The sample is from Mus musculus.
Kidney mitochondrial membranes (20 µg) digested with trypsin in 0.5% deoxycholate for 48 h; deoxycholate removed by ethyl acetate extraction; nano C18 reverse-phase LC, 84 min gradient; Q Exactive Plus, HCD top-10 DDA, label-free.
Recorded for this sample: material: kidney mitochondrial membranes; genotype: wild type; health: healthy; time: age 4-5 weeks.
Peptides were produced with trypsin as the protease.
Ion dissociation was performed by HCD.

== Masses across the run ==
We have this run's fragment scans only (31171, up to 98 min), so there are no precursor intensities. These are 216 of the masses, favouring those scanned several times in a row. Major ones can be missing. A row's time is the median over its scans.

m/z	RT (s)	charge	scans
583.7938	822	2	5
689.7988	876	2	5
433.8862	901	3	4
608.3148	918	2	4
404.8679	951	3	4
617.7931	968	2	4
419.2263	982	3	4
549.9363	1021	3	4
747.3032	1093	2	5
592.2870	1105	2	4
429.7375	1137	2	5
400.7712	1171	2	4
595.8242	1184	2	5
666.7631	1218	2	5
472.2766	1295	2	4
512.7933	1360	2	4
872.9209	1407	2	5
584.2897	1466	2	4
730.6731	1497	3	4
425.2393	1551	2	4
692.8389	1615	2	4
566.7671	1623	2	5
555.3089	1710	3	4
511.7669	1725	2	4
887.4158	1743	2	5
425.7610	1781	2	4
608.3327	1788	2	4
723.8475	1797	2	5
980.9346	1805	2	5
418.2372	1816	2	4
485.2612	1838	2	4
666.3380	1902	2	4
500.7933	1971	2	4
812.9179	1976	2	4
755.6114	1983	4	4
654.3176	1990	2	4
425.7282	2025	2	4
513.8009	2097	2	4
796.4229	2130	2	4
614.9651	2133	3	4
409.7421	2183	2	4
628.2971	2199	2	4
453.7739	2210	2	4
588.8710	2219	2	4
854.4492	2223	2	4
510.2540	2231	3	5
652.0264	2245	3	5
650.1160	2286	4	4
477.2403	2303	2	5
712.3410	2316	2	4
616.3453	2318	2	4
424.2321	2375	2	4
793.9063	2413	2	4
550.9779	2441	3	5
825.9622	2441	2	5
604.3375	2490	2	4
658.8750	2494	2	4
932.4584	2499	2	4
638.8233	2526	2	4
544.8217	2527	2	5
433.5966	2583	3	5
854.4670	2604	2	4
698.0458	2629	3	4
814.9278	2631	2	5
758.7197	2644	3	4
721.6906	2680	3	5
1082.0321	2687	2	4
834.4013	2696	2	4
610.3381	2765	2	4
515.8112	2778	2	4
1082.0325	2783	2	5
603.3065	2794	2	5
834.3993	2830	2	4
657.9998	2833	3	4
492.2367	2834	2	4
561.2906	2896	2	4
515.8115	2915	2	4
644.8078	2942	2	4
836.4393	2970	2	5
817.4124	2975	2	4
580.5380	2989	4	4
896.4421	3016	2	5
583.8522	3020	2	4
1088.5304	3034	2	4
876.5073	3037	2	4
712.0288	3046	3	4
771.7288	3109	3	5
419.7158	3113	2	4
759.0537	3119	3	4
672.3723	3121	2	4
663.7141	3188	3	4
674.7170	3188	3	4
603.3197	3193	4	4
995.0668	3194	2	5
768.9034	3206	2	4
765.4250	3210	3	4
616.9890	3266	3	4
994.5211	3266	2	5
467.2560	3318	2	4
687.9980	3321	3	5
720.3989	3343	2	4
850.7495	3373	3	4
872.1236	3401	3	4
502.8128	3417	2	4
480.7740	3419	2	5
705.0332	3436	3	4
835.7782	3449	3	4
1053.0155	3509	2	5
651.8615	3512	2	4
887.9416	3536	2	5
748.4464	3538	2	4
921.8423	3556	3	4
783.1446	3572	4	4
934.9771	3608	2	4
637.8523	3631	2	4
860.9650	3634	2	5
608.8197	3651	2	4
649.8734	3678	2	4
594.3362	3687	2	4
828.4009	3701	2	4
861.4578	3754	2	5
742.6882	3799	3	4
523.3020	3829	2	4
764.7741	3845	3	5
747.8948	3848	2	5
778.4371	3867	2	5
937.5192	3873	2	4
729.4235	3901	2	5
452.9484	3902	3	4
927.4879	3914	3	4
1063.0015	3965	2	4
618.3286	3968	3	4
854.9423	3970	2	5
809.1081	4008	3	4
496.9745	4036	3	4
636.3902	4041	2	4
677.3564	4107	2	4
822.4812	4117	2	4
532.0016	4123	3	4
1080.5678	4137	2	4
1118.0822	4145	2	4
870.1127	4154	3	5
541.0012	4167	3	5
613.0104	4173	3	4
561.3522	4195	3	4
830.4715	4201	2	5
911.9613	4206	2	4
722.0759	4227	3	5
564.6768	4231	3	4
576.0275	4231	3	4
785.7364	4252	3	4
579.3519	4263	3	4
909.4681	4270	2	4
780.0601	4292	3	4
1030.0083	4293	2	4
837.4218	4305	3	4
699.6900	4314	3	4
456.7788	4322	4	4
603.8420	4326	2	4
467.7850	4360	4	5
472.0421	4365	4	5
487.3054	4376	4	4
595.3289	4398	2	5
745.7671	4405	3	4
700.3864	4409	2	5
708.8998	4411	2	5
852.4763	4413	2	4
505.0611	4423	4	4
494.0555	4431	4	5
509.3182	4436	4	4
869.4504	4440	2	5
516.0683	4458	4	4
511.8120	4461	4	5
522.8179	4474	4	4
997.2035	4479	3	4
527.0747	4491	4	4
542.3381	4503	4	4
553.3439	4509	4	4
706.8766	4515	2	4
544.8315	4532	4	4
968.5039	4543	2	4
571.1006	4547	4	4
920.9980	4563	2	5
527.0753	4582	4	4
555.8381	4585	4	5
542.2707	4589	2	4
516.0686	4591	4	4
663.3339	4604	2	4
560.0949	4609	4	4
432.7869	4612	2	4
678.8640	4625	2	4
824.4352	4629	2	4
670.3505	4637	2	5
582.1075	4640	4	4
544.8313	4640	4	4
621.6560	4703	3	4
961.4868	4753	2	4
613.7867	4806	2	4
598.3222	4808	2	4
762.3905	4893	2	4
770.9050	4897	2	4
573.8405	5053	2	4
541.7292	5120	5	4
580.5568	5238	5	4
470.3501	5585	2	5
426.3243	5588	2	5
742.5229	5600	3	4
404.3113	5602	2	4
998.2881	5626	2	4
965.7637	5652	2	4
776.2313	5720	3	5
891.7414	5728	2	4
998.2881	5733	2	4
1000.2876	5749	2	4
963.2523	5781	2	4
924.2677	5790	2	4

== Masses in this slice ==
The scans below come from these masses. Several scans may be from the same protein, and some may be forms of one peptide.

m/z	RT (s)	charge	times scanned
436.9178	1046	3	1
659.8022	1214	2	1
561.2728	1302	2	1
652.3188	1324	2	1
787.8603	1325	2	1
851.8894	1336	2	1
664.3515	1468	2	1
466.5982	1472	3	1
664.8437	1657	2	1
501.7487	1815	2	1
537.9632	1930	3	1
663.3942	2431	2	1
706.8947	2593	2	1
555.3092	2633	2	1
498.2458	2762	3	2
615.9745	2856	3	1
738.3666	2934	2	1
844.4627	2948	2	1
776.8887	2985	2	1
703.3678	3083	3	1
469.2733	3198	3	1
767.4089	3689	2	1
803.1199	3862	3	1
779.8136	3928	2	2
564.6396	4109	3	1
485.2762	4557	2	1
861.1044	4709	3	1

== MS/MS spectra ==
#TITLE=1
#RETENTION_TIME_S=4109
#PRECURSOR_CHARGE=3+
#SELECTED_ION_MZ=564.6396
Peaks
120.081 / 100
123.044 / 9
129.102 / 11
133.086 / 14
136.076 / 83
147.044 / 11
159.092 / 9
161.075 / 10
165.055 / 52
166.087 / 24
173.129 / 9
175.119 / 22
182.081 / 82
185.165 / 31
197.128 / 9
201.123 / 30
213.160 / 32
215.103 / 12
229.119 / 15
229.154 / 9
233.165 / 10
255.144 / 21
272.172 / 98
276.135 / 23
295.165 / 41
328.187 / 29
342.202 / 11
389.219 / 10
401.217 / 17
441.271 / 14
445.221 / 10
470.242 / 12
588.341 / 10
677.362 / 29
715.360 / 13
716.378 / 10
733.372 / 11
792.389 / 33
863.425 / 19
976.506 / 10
Labelled peaks:
175.12	y1 +R
272.17	y2 +P
401.22	y3 +E
677.36	y5 +LY
792.39	y6 +D
863.43	y7 +A
976.51	y8 +L
215.10	b2 +VD
328.19	b3 +I
441.27	b4 +L
588.34	b5 +F
255.14	y2-NH3
201.12	int DI-CO
229.12	int DI
276.14	int FQ
342.20	int DIL
389.22	int LFQ
120.08	imm. F
136.08	imm. Y
Best match: VDILFQLADLYEPR
Reliability: high, 99%
Close rivals: none close
From: Electrogenic aspartate/glutamate antiporter SLC25A13, mitochondrial (Slc25a13, Q9QXX4)

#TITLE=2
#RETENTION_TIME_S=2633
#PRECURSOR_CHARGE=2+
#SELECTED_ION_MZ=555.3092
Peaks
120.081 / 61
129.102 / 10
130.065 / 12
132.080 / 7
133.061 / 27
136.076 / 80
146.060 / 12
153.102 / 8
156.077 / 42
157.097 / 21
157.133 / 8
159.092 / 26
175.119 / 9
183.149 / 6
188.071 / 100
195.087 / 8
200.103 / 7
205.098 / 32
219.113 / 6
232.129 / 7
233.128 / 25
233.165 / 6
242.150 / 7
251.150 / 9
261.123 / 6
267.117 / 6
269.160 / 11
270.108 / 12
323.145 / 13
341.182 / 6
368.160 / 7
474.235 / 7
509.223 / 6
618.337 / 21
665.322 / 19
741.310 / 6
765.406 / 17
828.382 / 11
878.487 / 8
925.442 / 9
Labelled peaks:
133.06	y1 +N
232.13	y2 +V
251.15	b2 +HL
618.34	b6
765.41	b7 +F
878.49	b8 +L
120.08	imm. F
Best match: HLGPVNFLVN
Reliability: high, 99%
Close rivals: none close
From: 3-oxoacyl-[acyl-carrier-protein] reductase (Cbr4, Q91VT4)

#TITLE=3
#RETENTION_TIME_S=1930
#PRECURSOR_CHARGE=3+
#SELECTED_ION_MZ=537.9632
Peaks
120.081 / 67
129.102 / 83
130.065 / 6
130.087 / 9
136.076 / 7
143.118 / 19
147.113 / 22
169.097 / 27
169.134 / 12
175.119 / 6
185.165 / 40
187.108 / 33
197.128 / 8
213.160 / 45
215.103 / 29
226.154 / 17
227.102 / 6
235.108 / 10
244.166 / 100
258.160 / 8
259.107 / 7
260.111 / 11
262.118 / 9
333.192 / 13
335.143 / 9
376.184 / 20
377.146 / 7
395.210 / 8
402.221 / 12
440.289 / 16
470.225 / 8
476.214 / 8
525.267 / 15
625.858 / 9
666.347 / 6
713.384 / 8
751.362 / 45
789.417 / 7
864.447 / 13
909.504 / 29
Labelled peaks:
147.11	y1 +K
244.17	y2 +P
440.29	y4 +PV
713.38	y7 +GSE
909.50	y9 +PV
625.86	y13^2
215.10	b2 +VD
476.21	b5 +FGG
129.10	y1-H2O
130.09	y1-NH3
226.15	y2-H2O
187.11	a2
169.13	int PV-CO
197.13	int PV
227.10	int EP
262.12	int FGG
377.15	int DFGG
470.23	int PVGSE
120.08	imm. F
Best match: VDFGGVKPVGSEPVPK
Reliability: high, 99%
Close rivals: none close
From: Electrogenic aspartate/glutamate antiporter SLC25A13, mitochondrial (Slc25a13, Q9QXX4)

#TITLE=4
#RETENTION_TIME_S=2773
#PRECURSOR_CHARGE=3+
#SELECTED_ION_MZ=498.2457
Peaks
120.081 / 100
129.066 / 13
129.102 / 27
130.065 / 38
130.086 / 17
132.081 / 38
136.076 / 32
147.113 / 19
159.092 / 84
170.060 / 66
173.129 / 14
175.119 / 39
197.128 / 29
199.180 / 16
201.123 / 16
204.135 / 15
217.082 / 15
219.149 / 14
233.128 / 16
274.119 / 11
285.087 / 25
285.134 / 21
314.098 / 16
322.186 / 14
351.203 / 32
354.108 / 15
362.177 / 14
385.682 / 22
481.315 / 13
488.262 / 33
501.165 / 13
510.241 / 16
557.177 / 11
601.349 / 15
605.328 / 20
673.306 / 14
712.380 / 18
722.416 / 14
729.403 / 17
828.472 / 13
Labelled peaks:
147.11	y1 +K
204.14	y2 +G
351.20	y3 +F
488.26	y4 +H
601.35	y5 +L
729.40	y6 +Q
828.47	y7 +V
129.10	y1-H2O
130.09	y1-NH3
712.38	y6-NH3
274.12	a2
120.08	imm. F
159.09	imm. W
Best match: WDSEFVQLHFGK
Reliability: high, 99%
Close rivals: none close
From: Electrogenic aspartate/glutamate antiporter SLC25A13, mitochondrial (Slc25a13, Q9QXX4)

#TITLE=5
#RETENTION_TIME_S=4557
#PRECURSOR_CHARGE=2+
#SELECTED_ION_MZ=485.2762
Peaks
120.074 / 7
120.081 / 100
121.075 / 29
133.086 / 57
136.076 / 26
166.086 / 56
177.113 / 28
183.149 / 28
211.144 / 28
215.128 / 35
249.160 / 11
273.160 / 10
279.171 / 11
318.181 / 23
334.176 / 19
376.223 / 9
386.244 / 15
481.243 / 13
Labelled peaks:
166.09	y1 +F
279.17	y2 +L
376.22	y3 +P
318.18	b3 +FGL
481.24	b4 +Y
183.15	int LP-CO
211.14	int LP
334.18	int GLY
120.08	imm. F
136.08	imm. Y
Best match: FGLYLPLF
Reliability: high, 99%
Close rivals: none close
From: Electrogenic aspartate/glutamate antiporter SLC25A13, mitochondrial (Slc25a13, Q9QXX4)

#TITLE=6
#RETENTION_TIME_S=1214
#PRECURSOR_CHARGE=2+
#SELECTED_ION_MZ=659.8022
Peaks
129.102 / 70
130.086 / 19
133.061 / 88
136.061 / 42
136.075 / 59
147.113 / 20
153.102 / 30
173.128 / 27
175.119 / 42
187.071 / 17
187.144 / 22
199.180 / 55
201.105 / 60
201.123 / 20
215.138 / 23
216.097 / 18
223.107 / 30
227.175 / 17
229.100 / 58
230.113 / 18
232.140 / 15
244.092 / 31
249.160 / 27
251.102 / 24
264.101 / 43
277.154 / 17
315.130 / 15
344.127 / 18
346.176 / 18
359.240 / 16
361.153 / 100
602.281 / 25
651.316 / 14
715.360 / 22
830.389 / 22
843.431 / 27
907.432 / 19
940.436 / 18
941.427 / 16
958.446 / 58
Labelled peaks:
133.06	y1 +N
264.10	y2 +M
361.15	y3 +P
602.28	b5
715.36	b6 +L
830.39	b7 +D
958.45	b8 +Q
344.13	y3-NH3
940.44	b8-H2O
941.43	b8-NH3
Best match: KDETQLDQPMN
Reliability: high, 99%
Close rivals: none close
From: Multidrug and toxin extrusion protein 1 (Slc47a1, Q8K0H1)

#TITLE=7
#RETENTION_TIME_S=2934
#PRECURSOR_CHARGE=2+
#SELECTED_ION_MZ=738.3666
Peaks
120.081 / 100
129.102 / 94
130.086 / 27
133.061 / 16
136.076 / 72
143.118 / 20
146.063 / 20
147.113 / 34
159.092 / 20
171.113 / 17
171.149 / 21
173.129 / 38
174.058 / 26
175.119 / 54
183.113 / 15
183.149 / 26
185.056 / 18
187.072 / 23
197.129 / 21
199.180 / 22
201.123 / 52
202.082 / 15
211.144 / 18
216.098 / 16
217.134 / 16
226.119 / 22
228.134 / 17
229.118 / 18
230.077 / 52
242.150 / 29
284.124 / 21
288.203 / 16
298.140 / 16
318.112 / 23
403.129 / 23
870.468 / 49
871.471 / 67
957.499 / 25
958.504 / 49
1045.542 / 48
Labelled peaks:
175.12	y1 +R
1045.54	y9
187.07	b2 +EG
318.11	b3 +M
120.08	imm. F
Best match: EGMLPFNLAEAQR
Reliability: very low, 25%
Close rivals: none close
From: Electrogenic aspartate/glutamate antiporter SLC25A13, mitochondrial (Slc25a13, Q9QXX4), if the peptide is right

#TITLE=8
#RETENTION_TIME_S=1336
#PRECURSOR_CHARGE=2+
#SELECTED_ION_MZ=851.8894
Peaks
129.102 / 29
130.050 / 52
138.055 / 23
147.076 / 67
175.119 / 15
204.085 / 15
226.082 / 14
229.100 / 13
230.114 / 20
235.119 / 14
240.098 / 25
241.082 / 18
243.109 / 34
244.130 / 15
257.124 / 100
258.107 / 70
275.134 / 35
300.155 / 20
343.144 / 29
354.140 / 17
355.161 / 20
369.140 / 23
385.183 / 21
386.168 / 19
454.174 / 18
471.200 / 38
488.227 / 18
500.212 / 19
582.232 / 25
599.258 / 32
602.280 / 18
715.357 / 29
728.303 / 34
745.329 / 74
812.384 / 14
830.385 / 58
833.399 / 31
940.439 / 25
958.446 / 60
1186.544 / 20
Compared with scan 6, the neutral mass is about 384.17 Da heavier. Recurring here: scan 6's b5, b6, b7 and b8. Shifted by that mass: scan 6's y3 to 745.33 (y6 here).
Labelled peaks:
147.08	y1 +Q
275.13	y2 +Q
745.33	y6
244.13	b2 +KD
602.28	b5 +ETQ
715.36	b6 +L
830.39	b7 +D
958.45	b8 +Q
1186.54	b10 +PM
130.05	y1-NH3
257.12	y2-H2O
258.11	y2-NH3
385.18	y3-H2O
386.17	y3-NH3
500.21	y4-NH3
728.30	y6-NH3
355.16	b3-H2O
812.38	b7-H2O
940.44	b8-H2O
229.10	int PM
230.11	int TQ
243.11	int NQ
343.14	int PMN
471.20	int QPMN
599.26	int PMNQQ
Best match: KDETQLDQPMNQQQ
Reliability: high, 99%
Close rivals: none close
From: Multidrug and toxin extrusion protein 1 (Slc47a1, Q8K0H1)

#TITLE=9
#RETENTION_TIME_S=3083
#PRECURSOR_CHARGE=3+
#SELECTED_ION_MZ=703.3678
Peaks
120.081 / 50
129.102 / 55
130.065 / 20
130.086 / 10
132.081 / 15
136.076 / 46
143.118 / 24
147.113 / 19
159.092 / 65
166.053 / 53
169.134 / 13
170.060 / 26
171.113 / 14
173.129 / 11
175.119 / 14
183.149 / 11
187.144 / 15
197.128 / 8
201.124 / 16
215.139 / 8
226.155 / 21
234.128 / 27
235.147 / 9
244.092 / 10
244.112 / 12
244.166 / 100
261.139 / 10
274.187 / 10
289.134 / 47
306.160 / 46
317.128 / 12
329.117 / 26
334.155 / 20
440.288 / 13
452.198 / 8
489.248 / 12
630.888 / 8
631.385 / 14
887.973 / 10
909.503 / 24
Against scan 3, this peptide measures about 496.21 Da heavier. Recurring here: that scan's y1, y2, y4 and y9.
Labelled peaks:
147.11	y1 +K
244.17	y2 +P
440.29	y4 +PV
909.50	y9
887.97	y17^2
334.16	b2 +WF
129.10	y1-H2O
130.09	y1-NH3
226.16	y2-H2O
306.16	a2
169.13	int PV-CO
197.13	int PV
120.08	imm. F
136.08	imm. Y
159.09	imm. W
Best match: WFYVDFGGVKPVGSEPVPK
Reliability: fairly high, 90%
Close rivals: none close
From: Electrogenic aspartate/glutamate antiporter SLC25A13, mitochondrial (Slc25a13, Q9QXX4)

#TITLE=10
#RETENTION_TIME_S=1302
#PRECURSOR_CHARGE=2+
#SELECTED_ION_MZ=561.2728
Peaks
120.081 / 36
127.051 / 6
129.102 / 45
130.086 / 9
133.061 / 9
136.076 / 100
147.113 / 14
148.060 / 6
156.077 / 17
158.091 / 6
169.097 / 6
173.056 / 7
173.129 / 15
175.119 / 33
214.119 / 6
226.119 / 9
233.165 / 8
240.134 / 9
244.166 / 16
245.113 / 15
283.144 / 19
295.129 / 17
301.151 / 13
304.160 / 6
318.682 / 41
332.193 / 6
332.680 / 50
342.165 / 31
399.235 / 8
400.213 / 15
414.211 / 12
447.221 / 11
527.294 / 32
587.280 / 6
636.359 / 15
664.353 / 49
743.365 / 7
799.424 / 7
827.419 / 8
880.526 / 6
Labelled peaks:
148.06	y1 +E
295.13	y2 +F
399.24	b3 +RIE
527.29	b4 +Q
664.35	b5 +H
332.68	b5^2
827.42	b6 +Y
414.21	b6^2
636.36	a5
799.42	a6
120.08	imm. F
136.08	imm. Y
Best match: RIEQHYFE
Reliability: fairly high, 95%
Close rivals: none close
From: Metaxin-2 (Mtx2, O88441)

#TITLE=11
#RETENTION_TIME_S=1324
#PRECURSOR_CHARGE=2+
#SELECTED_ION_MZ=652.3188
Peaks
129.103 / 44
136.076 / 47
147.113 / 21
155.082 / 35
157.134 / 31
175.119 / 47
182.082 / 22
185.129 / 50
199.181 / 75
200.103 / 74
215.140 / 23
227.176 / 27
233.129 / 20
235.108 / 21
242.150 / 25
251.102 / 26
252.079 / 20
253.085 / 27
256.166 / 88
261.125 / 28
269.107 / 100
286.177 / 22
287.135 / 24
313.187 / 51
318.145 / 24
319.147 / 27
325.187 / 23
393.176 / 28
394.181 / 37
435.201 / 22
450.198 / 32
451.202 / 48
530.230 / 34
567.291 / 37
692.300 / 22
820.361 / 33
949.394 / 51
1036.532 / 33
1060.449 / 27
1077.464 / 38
Labelled peaks:
175.12	y1 +R
435.20	y3 +ME
692.30	y5 +QE
820.36	y6 +Q
949.39	y7 +E
1077.46	y8 +Q
227.18	b2 +IL
287.14	y2-NH3
530.23	y8-H2O^2
199.18	a2
Best match: ILQEQQEMER
Reliability: high, 99%
Close rivals: none close
From: Isoform 1 of Harmonin (Ush1c, Q9ES64-3) (or a close relative)

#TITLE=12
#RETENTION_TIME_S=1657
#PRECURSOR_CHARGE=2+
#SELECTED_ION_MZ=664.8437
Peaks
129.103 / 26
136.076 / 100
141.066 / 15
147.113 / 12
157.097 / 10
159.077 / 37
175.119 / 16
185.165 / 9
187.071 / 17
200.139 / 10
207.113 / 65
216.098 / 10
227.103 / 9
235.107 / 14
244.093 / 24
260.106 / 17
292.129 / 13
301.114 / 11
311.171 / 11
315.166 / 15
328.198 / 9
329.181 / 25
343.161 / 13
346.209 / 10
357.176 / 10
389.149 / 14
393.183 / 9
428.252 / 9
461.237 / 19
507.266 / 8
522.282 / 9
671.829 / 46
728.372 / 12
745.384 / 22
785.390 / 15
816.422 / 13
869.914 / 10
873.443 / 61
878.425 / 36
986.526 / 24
Labelled peaks:
147.11	y1 +K
346.21	y3 +QA
461.24	y4 +D
745.38	y7 +GNI
816.42	y8 +A
873.44	y9 +G
986.53	y10 +L
157.10	b2 +VG
343.16	b4 +N[+0.9840]A
200.14	y2-H2O
328.20	y3-H2O
329.18	y3-NH3
129.10	a2
315.17	a4
244.09	int GN[+0.9840]A
357.18	int IDQ
Best match: VGN[+0.9840]ALGAGNIDQAK
Reliability: high, 98%
Close rivals: none close
From: Multidrug and toxin extrusion protein 1 (Slc47a1, Q8K0H1)

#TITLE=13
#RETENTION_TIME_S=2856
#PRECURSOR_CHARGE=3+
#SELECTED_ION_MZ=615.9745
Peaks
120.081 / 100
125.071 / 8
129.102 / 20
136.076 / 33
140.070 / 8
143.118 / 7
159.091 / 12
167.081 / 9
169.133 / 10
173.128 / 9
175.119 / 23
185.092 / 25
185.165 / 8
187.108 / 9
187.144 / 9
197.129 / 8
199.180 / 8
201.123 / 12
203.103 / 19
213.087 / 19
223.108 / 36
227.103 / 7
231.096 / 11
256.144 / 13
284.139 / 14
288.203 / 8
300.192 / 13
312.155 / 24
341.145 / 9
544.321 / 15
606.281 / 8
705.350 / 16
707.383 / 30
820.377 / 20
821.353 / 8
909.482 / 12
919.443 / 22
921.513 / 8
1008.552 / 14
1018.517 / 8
Labelled peaks:
175.12	y1 +R
288.20	y2 +L
544.32	y4 +QQ
707.38	y5 +Y
921.51	y7 +TL
231.10	b2 +TE
213.09	b2-H2O
203.10	a2
341.15	int PEN
136.08	imm. Y
159.09	imm. W
Best match: TEPWPENATLYQQLR
Reliability: fairly high, 90%
Close rivals: none close
From: Metaxin-2 (Mtx2, O88441)

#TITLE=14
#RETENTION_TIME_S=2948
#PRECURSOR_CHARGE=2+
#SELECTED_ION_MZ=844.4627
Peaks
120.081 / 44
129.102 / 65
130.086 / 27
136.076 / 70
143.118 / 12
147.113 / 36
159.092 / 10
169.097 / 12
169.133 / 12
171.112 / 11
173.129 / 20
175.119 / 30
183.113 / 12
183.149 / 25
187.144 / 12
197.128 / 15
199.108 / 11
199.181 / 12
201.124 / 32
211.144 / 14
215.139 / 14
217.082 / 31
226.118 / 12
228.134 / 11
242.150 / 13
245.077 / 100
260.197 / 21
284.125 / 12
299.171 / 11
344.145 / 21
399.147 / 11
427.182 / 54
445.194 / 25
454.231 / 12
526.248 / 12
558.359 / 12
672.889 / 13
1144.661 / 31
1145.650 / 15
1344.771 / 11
Labelled peaks:
147.11	y1 +K
260.20	y2 +I
558.36	y5 +NAL
1144.66	y10
1344.77	y12 +TV
672.89	y12^2
245.08	b2 +DE
344.15	b3 +V
445.19	b4 +T
129.10	y1-H2O
130.09	y1-NH3
427.18	b4-H2O
526.25	b5-H2O
217.08	a2
173.13	int VT-CO
183.11	int VT-H2O
201.12	int VT
228.13	int IN
299.17	int INA
Best match: DEVTVTEDKINALIK
Reliability: high, 99%
Close rivals: none close
From: Large ribosomal subunit protein P1 (Rplp1, P47955)

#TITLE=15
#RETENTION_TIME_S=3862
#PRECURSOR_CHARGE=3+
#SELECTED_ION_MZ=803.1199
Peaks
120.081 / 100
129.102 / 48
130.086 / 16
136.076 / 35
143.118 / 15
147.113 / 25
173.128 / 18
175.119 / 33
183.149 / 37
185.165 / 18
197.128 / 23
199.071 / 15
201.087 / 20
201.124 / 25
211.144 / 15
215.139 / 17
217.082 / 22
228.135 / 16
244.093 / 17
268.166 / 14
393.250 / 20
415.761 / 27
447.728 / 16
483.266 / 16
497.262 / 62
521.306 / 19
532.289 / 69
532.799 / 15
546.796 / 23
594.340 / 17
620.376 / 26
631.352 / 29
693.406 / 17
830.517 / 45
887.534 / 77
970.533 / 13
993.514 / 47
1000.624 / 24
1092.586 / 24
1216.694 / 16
Labelled peaks:
147.11	y1 +K
393.25	y3 +FV
521.31	y4 +Q
620.38	y5 +V
830.52	y7 +PI
415.76	y7^2
887.53	y8 +G
1000.62	y9 +L
1216.69	y11 +SE
197.13	b2 +VP
594.34	b5 +FIH
693.41	b6 +V
993.51	b9 +GN[+0.9840]Q
497.26	b9^2
1092.59	b10 +V
546.80	b10^2
129.10	y1-H2O
130.09	y1-NH3
183.15	int PI-CO
199.07	int SE-H2O
211.14	int PI
217.08	int SE
228.14	int QV
244.09	int N[+0.9840]Q
268.17	int LGP
120.08	imm. F
Best match: VPFIHVGN[+0.9840]QVVSELGPIVQFVK
Reliability: fairly high, 85%
Close rivals: VPFIHVGNQ[+0.9840]VVSELGPIVQFVK [very low, 10%]
Positional isomers that this scan does not fully resolve.
From: Metaxin-2 (Mtx2, O88441)

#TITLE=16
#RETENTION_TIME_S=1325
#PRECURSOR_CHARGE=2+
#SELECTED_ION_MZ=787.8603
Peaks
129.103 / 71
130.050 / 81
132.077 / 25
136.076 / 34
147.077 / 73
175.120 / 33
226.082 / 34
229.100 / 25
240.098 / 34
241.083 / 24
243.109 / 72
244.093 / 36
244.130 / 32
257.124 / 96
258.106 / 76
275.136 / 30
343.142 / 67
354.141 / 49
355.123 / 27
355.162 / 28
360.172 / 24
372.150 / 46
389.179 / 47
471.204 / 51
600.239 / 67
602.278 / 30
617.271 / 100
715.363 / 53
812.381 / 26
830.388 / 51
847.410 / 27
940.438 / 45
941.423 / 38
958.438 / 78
Against scan 8, this peptide measures about 128.06 Da lighter. Shared peaks include that scan's b2, b5, b6, b7, b8, y1 and y2. Shifted by that mass: that scan's y6 to 617.27 (y5 here).
Labelled peaks:
147.08	y1 +Q
275.14	y2 +Q
389.18	y3 +N
617.27	y5 +PM
244.13	b2 +KD
602.28	b5 +ETQ
715.36	b6 +L
830.39	b7 +D
958.44	b8 +Q
130.05	y1-NH3
257.12	y2-H2O
258.11	y2-NH3
372.15	y3-NH3
600.24	y5-NH3
355.16	b3-H2O
812.38	b7-H2O
940.44	b8-H2O
941.42	b8-NH3
229.10	int PM
243.11	int NQ
244.09	int DQ
343.14	int PMN
471.20	int QPMN
Best match: KDETQLDQPMNQQ
Reliability: high, 99%
Close rivals: none close
From: Multidrug and toxin extrusion protein 1 (Slc47a1, Q8K0H1)

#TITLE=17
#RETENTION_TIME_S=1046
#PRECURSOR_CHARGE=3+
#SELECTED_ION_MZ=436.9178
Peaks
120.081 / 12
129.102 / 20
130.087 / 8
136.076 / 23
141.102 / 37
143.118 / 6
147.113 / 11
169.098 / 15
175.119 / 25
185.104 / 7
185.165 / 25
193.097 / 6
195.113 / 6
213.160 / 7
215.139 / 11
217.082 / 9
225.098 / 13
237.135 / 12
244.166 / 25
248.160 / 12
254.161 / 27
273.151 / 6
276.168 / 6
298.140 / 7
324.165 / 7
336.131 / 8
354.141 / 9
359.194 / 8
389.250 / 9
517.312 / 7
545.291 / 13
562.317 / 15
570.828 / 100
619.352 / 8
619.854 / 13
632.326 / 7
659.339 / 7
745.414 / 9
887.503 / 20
Labelled peaks:
175.12	y1 +R
276.17	y2 +T
389.25	y3 +L
517.31	y4 +Q
887.50	y8
570.83	y10^2 +PR
619.35	y11^2 +P
169.10	b2 +AP
562.32	y10-NH3^2
141.10	a2
195.11	int PP
215.14	int LT
254.16	int PR
Best match: APPRPTATQLTR
Reliability: high, 99%
Close rivals: none close
From: Mitochondrial glutamate carrier 1 (Slc25a22, Q9D6M3)

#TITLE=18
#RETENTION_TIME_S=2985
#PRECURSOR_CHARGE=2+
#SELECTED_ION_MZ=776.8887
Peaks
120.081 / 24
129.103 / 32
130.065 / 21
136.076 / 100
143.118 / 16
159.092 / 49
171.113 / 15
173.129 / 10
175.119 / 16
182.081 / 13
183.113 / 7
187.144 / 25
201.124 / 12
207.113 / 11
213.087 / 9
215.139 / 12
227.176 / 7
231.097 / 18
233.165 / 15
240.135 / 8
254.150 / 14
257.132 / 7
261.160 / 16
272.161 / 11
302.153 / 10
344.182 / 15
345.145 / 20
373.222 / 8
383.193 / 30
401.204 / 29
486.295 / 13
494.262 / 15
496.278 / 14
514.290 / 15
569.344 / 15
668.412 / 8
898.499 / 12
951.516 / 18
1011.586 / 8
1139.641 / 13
Labelled peaks: no assignments
Best match: unidentified

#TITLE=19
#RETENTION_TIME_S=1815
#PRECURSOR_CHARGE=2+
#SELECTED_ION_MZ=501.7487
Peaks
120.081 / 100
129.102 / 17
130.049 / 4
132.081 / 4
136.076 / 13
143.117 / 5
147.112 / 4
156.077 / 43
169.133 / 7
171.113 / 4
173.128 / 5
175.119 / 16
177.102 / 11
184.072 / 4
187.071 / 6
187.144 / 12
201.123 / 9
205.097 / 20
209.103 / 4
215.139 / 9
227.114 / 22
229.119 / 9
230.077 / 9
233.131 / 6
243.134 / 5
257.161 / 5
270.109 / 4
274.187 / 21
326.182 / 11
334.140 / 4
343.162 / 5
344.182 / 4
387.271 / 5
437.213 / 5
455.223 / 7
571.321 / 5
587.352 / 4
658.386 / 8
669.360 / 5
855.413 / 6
Labelled peaks:
156.08	y1 +H
227.11	y2 +A
326.18	y3 +V
455.22	y4 +E
669.36	y6 +TL
855.41	y8 +GE
205.10	b2 +FG
334.14	b3 +E
209.10	y2-H2O
437.21	y4-H2O
177.10	a2
143.12	int VA-CO
171.11	int VA
187.07	int GE
187.14	int TL-CO
201.12	int EV-CO
215.14	int TL
229.12	int EV
243.13	int LE
344.18	int ETL
120.08	imm. F
Best match: FGETLEVAH
Reliability: high, 99%
Close rivals: none close
From: 3-oxoacyl-[acyl-carrier-protein] reductase (Cbr4, Q91VT4)

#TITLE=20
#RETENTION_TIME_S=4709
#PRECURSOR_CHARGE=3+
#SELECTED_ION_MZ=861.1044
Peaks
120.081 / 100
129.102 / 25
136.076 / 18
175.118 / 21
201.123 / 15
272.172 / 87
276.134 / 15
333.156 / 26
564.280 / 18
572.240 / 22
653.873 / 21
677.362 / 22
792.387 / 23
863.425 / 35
Compared with scan 1, the neutral mass is about 889.39 Da heavier. Recurring here: that scan's y1, y2, y5, y6 and y7.
Labelled peaks:
175.12	y1 +R
272.17	y2 +P
564.28	y4 +YE
677.36	y5 +L
792.39	y6 +D
863.43	y7 +A
333.16	b3 +FGQ
201.12	int VT
276.13	int FQ
572.24	int PMEVD
120.08	imm. F
136.08	imm. Y
Best match: FGQVTPMEVDILFQLADLYEPR
Reliability: fairly high, 90%
Close rivals: none close
From: Electrogenic aspartate/glutamate antiporter SLC25A13, mitochondrial (Slc25a13, Q9QXX4)

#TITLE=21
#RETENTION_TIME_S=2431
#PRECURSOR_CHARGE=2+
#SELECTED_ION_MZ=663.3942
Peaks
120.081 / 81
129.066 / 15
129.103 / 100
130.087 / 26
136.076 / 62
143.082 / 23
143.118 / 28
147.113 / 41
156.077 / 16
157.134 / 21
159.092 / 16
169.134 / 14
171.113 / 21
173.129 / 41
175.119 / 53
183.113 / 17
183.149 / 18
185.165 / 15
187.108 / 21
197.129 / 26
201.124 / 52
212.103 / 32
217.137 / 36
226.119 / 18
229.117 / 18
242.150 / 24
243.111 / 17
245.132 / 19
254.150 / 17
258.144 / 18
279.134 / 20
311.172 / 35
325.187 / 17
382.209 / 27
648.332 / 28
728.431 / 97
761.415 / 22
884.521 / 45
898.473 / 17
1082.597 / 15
Labelled peaks:
147.11	y1 +K
728.43	y7
884.52	y9 +GV
143.08	b2 +AA
242.15	b3 +V
129.10	y1-H2O
130.09	y1-NH3
311.17	b4-H2O
254.15	int GVP
258.14	int AVS
325.19	int VPQ
382.21	int GVPQ
Best match: AAVSIGVPQGVSLK
Reliability: fairly high, 90%
Close rivals: none close
From: DnaJ homolog subfamily C member 11 (Dnajc11, Q5U458)

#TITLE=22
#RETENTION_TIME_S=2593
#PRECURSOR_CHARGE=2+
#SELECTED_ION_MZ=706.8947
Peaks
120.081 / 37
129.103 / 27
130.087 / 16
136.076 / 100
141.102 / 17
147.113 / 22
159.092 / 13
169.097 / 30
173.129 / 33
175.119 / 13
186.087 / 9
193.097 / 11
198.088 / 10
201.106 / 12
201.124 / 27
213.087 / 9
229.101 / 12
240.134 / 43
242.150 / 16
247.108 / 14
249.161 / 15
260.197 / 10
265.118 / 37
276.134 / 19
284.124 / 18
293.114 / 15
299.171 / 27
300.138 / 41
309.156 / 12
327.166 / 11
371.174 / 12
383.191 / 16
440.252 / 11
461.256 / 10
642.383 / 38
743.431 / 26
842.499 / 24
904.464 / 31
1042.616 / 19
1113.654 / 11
Labelled peaks:
147.11	y1 +K
260.20	y2 +I
642.38	y6
743.43	y7 +T
842.50	y8 +V
1042.62	y10 +SL
1113.65	y11 +A
229.10	b2 +MP
300.14	b3 +A
371.17	b4 +A
129.10	y1-H2O
130.09	y1-NH3
201.11	a2
240.13	int PAA
284.12	int PAD
327.17	int PAAS
383.19	int PADV
440.25	int PAASL
Best match: MPAASLVTPADVIK
Reliability: high, 99%
Close rivals: none close
From: Electrogenic aspartate/glutamate antiporter SLC25A13, mitochondrial (Slc25a13, Q9QXX4)

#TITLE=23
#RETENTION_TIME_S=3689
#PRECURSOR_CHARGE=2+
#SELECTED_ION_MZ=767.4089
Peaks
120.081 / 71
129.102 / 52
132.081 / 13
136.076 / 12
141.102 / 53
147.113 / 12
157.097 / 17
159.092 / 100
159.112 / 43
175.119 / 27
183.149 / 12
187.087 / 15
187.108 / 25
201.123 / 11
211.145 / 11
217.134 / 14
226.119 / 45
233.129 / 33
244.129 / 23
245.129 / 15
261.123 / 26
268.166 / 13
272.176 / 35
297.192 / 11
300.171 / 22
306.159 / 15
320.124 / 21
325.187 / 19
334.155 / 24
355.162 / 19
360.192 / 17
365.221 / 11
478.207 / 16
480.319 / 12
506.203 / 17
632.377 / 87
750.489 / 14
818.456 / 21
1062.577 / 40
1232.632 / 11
Labelled peaks:
147.11	y1 +K
365.22	y3 +FA
632.38	y6 +PGL
818.46	y7 +W
1062.58	y9 +PF
157.10	b2 +GV
244.13	b3 +S
201.12	y2-NH3
226.12	b3-H2O
325.19	b4-H2O
129.10	a2
159.11	int VS-CO
187.11	int VS
217.13	int PF-CO
245.13	int PF
268.17	int PGL
306.16	int FW-CO
334.16	int FW
120.08	imm. F
159.09	imm. W
Best match: GVSVEPFWPGLFAK
Reliability: high, 99%
Close rivals: none close
From: Large ribosomal subunit protein P1 (Rplp1, P47955)

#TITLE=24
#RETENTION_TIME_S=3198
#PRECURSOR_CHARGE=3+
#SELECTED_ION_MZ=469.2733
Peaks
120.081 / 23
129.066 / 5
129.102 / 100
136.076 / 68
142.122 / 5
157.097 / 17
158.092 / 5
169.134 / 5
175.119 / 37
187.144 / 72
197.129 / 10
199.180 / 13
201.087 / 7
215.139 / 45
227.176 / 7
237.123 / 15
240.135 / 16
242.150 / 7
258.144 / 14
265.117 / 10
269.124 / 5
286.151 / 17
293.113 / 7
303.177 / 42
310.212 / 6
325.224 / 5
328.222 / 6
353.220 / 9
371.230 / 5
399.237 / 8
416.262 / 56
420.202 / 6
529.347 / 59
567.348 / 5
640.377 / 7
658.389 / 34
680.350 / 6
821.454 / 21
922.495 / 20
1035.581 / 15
Labelled peaks:
175.12	y1 +R
303.18	y2 +Q
416.26	y3 +L
529.35	y4 +L
658.39	y5 +E
821.45	y6 +Y
922.50	y7 +T
1035.58	y8 +L
157.10	b2 +GV
258.14	b3 +T
371.23	b4 +L
158.09	y1-NH3
286.15	y2-NH3
399.24	y3-NH3
640.38	y5-H2O
240.14	b3-H2O
353.22	b4-H2O
567.35	b6-H2O
129.10	a2
187.14	int TL-CO
197.13	int TL-H2O
199.18	int LL-CO
215.14	int TL
227.18	int LL
237.12	int TY-CO
242.15	int LQ
265.12	int TY
293.11	int YE
310.21	int TLL-H2O
328.22	int TLL
136.08	imm. Y
Best match: GVTLLTYELLQR
Reliability: high, 99%
Close rivals: none close
From: Electrogenic aspartate/glutamate antiporter SLC25A13, mitochondrial (Slc25a13, Q9QXX4)

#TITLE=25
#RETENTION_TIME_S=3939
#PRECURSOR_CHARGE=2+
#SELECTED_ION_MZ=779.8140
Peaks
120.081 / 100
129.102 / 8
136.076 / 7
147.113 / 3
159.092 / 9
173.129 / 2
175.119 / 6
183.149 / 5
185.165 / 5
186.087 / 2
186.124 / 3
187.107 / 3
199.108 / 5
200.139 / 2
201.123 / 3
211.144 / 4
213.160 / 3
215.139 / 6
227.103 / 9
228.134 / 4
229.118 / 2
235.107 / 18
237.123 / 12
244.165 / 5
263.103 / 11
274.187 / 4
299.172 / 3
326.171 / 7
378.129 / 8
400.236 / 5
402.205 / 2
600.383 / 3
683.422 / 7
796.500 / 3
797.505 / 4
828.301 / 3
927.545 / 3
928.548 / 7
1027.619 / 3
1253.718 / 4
Labelled peaks: no assignments
Best match: no reliable match

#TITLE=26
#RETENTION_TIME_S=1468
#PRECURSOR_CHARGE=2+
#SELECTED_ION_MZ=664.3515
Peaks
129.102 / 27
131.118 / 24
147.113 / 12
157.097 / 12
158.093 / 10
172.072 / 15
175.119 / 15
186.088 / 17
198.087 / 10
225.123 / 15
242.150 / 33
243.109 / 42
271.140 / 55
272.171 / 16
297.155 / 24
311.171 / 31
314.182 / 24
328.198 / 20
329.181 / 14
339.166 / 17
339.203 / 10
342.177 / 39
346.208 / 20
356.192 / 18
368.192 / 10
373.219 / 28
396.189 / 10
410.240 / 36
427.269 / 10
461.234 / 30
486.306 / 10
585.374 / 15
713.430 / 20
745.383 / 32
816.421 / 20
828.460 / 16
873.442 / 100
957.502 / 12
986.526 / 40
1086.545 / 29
Relative to scan 12, this peptide measures about 0.98 Da lighter. Recurring here: scan 12's b2, y1, y3, y4, y7, y8, y9 and y10. Shifted by that mass: that scan's b4 to 342.18.
Labelled peaks:
147.11	y1 +K
346.21	y3 +QA
461.23	y4 +D
745.38	y7 +GNI
816.42	y8 +A
873.44	y9 +G
986.53	y10 +L
157.10	b2 +VG
271.14	b3 +N
342.18	b4 +A
328.20	y3-H2O
329.18	y3-NH3
129.10	a2
314.18	a4
158.09	int NA-CO
172.07	int GN
186.09	int NA
243.11	int GNA
356.19	int GNAL
Best match: VGNALGAGNIDQAK
Reliability: high, 99%
Close rivals: none close
From: Multidrug and toxin extrusion protein 1 (Slc47a1, Q8K0H1)
Probable second peptide in the scan: LQEENQVITPR (2+), giving y1 175.12, b2 242.15, y2 272.17, y3 373.22, y4 486.31, y5 585.37, y6 713.43

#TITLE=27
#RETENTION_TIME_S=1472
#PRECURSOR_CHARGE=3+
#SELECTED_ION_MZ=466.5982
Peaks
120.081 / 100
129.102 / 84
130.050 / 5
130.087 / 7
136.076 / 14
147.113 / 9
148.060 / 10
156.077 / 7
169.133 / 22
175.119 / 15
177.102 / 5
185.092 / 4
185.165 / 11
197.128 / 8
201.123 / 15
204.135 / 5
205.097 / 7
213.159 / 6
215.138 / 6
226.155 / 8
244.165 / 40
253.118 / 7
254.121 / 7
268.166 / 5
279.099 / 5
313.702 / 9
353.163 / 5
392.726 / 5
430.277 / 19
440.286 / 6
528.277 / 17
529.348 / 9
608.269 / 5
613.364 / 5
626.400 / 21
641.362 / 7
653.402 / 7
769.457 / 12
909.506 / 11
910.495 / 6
Compared with scan 3, this peptide measures about 214.10 Da lighter. The peaks in common include scan 3's y1, y2, y4 and y9.
Labelled peaks:
147.11	y1 +K
244.17	y2 +P
440.29	y4 +PV
909.51	y9
205.10	b2 +FG
528.28	b11^2
129.10	y1-H2O
130.09	y1-NH3
226.16	y2-H2O
177.10	a2
120.08	imm. F
Best match: FGGVKPVGSEPVPK
Reliability: fairly high, 90%
Close rivals: none close
From: Electrogenic aspartate/glutamate antiporter SLC25A13, mitochondrial (Slc25a13, Q9QXX4)

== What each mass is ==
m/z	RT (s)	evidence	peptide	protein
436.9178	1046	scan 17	APPRPTATQLTR	Slc25a22
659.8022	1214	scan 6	KDETQLDQPMN	Slc47a1
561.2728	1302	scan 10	RIEQHYFE	Mtx2
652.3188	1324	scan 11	ILQEQQEMER	Ush1c (or a close relative)
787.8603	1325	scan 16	KDETQLDQPMNQQ	Slc47a1
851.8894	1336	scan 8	KDETQLDQPMNQQQ	Slc47a1
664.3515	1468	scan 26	VGNALGAGNIDQAK	Slc47a1
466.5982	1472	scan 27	FGGVKPVGSEPVPK	Slc25a13
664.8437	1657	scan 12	VGN[+0.9840]ALGAGNIDQAK	Slc47a1
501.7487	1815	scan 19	FGETLEVAH	Cbr4
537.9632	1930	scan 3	VDFGGVKPVGSEPVPK	Slc25a13
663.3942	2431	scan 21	AAVSIGVPQGVSLK	Dnajc11
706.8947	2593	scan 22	MPAASLVTPADVIK	Slc25a13
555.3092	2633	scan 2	HLGPVNFLVN	Cbr4
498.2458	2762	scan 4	WDSEFVQLHFGK	Slc25a13
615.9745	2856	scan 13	TEPWPENATLYQQLR	Mtx2
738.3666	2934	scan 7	EGMLPFNLAEAQR (only a guess)	Slc25a13, if the peptide is right
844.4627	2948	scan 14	DEVTVTEDKINALIK	Rplp1
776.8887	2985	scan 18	unassigned	-
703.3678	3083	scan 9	WFYVDFGGVKPVGSEPVPK	Slc25a13
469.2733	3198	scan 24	GVTLLTYELLQR	Slc25a13
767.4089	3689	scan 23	GVSVEPFWPGLFAK	Rplp1
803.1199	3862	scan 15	VPFIHVGN[+0.9840]QVVSELGPIVQFVK (site uncertain)	Mtx2
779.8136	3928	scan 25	unassigned	-
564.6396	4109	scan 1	VDILFQLADLYEPR	Slc25a13
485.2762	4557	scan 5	FGLYLPLF	Slc25a13
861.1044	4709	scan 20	FGQVTPMEVDILFQLADLYEPR	Slc25a13

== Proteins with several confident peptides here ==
- Scans 1, 3, 4, 5, 9, 20, 22, 24 and 27: 9 peptides of Electrogenic aspartate/glutamate antiporter SLC25A13, mitochondrial (Slc25a13, Q9QXX4). These scans cover residues 129-140, 261-282, 533-546, 595-625 and 655-662 of its 676 residues. Scan 7 may belong here too.
- Scans 2 and 19: 2 peptides of 3-oxoacyl-[acyl-carrier-protein] reductase (Cbr4, Q91VT4). These scans cover residues 73-82 and 202-210 of its 236 residues.
- Scans 6, 8, 12, 16 and 26: 4 peptides of Multidrug and toxin extrusion protein 1 (Slc47a1, Q8K0H1). These scans cover residues 320-333 and 509-522 of its 567 residues.
- Scans 10, 13 and 15: 3 peptides of Metaxin-2 (Mtx2, O88441). These scans cover residues 15-29, 72-93 and 248-255 of its 263 residues.
- Scans 14 and 23: 2 peptides of Large ribosomal subunit protein P1 (Rplp1, P47955). These scans cover residues 19-33 and 36-49 of its 114 residues.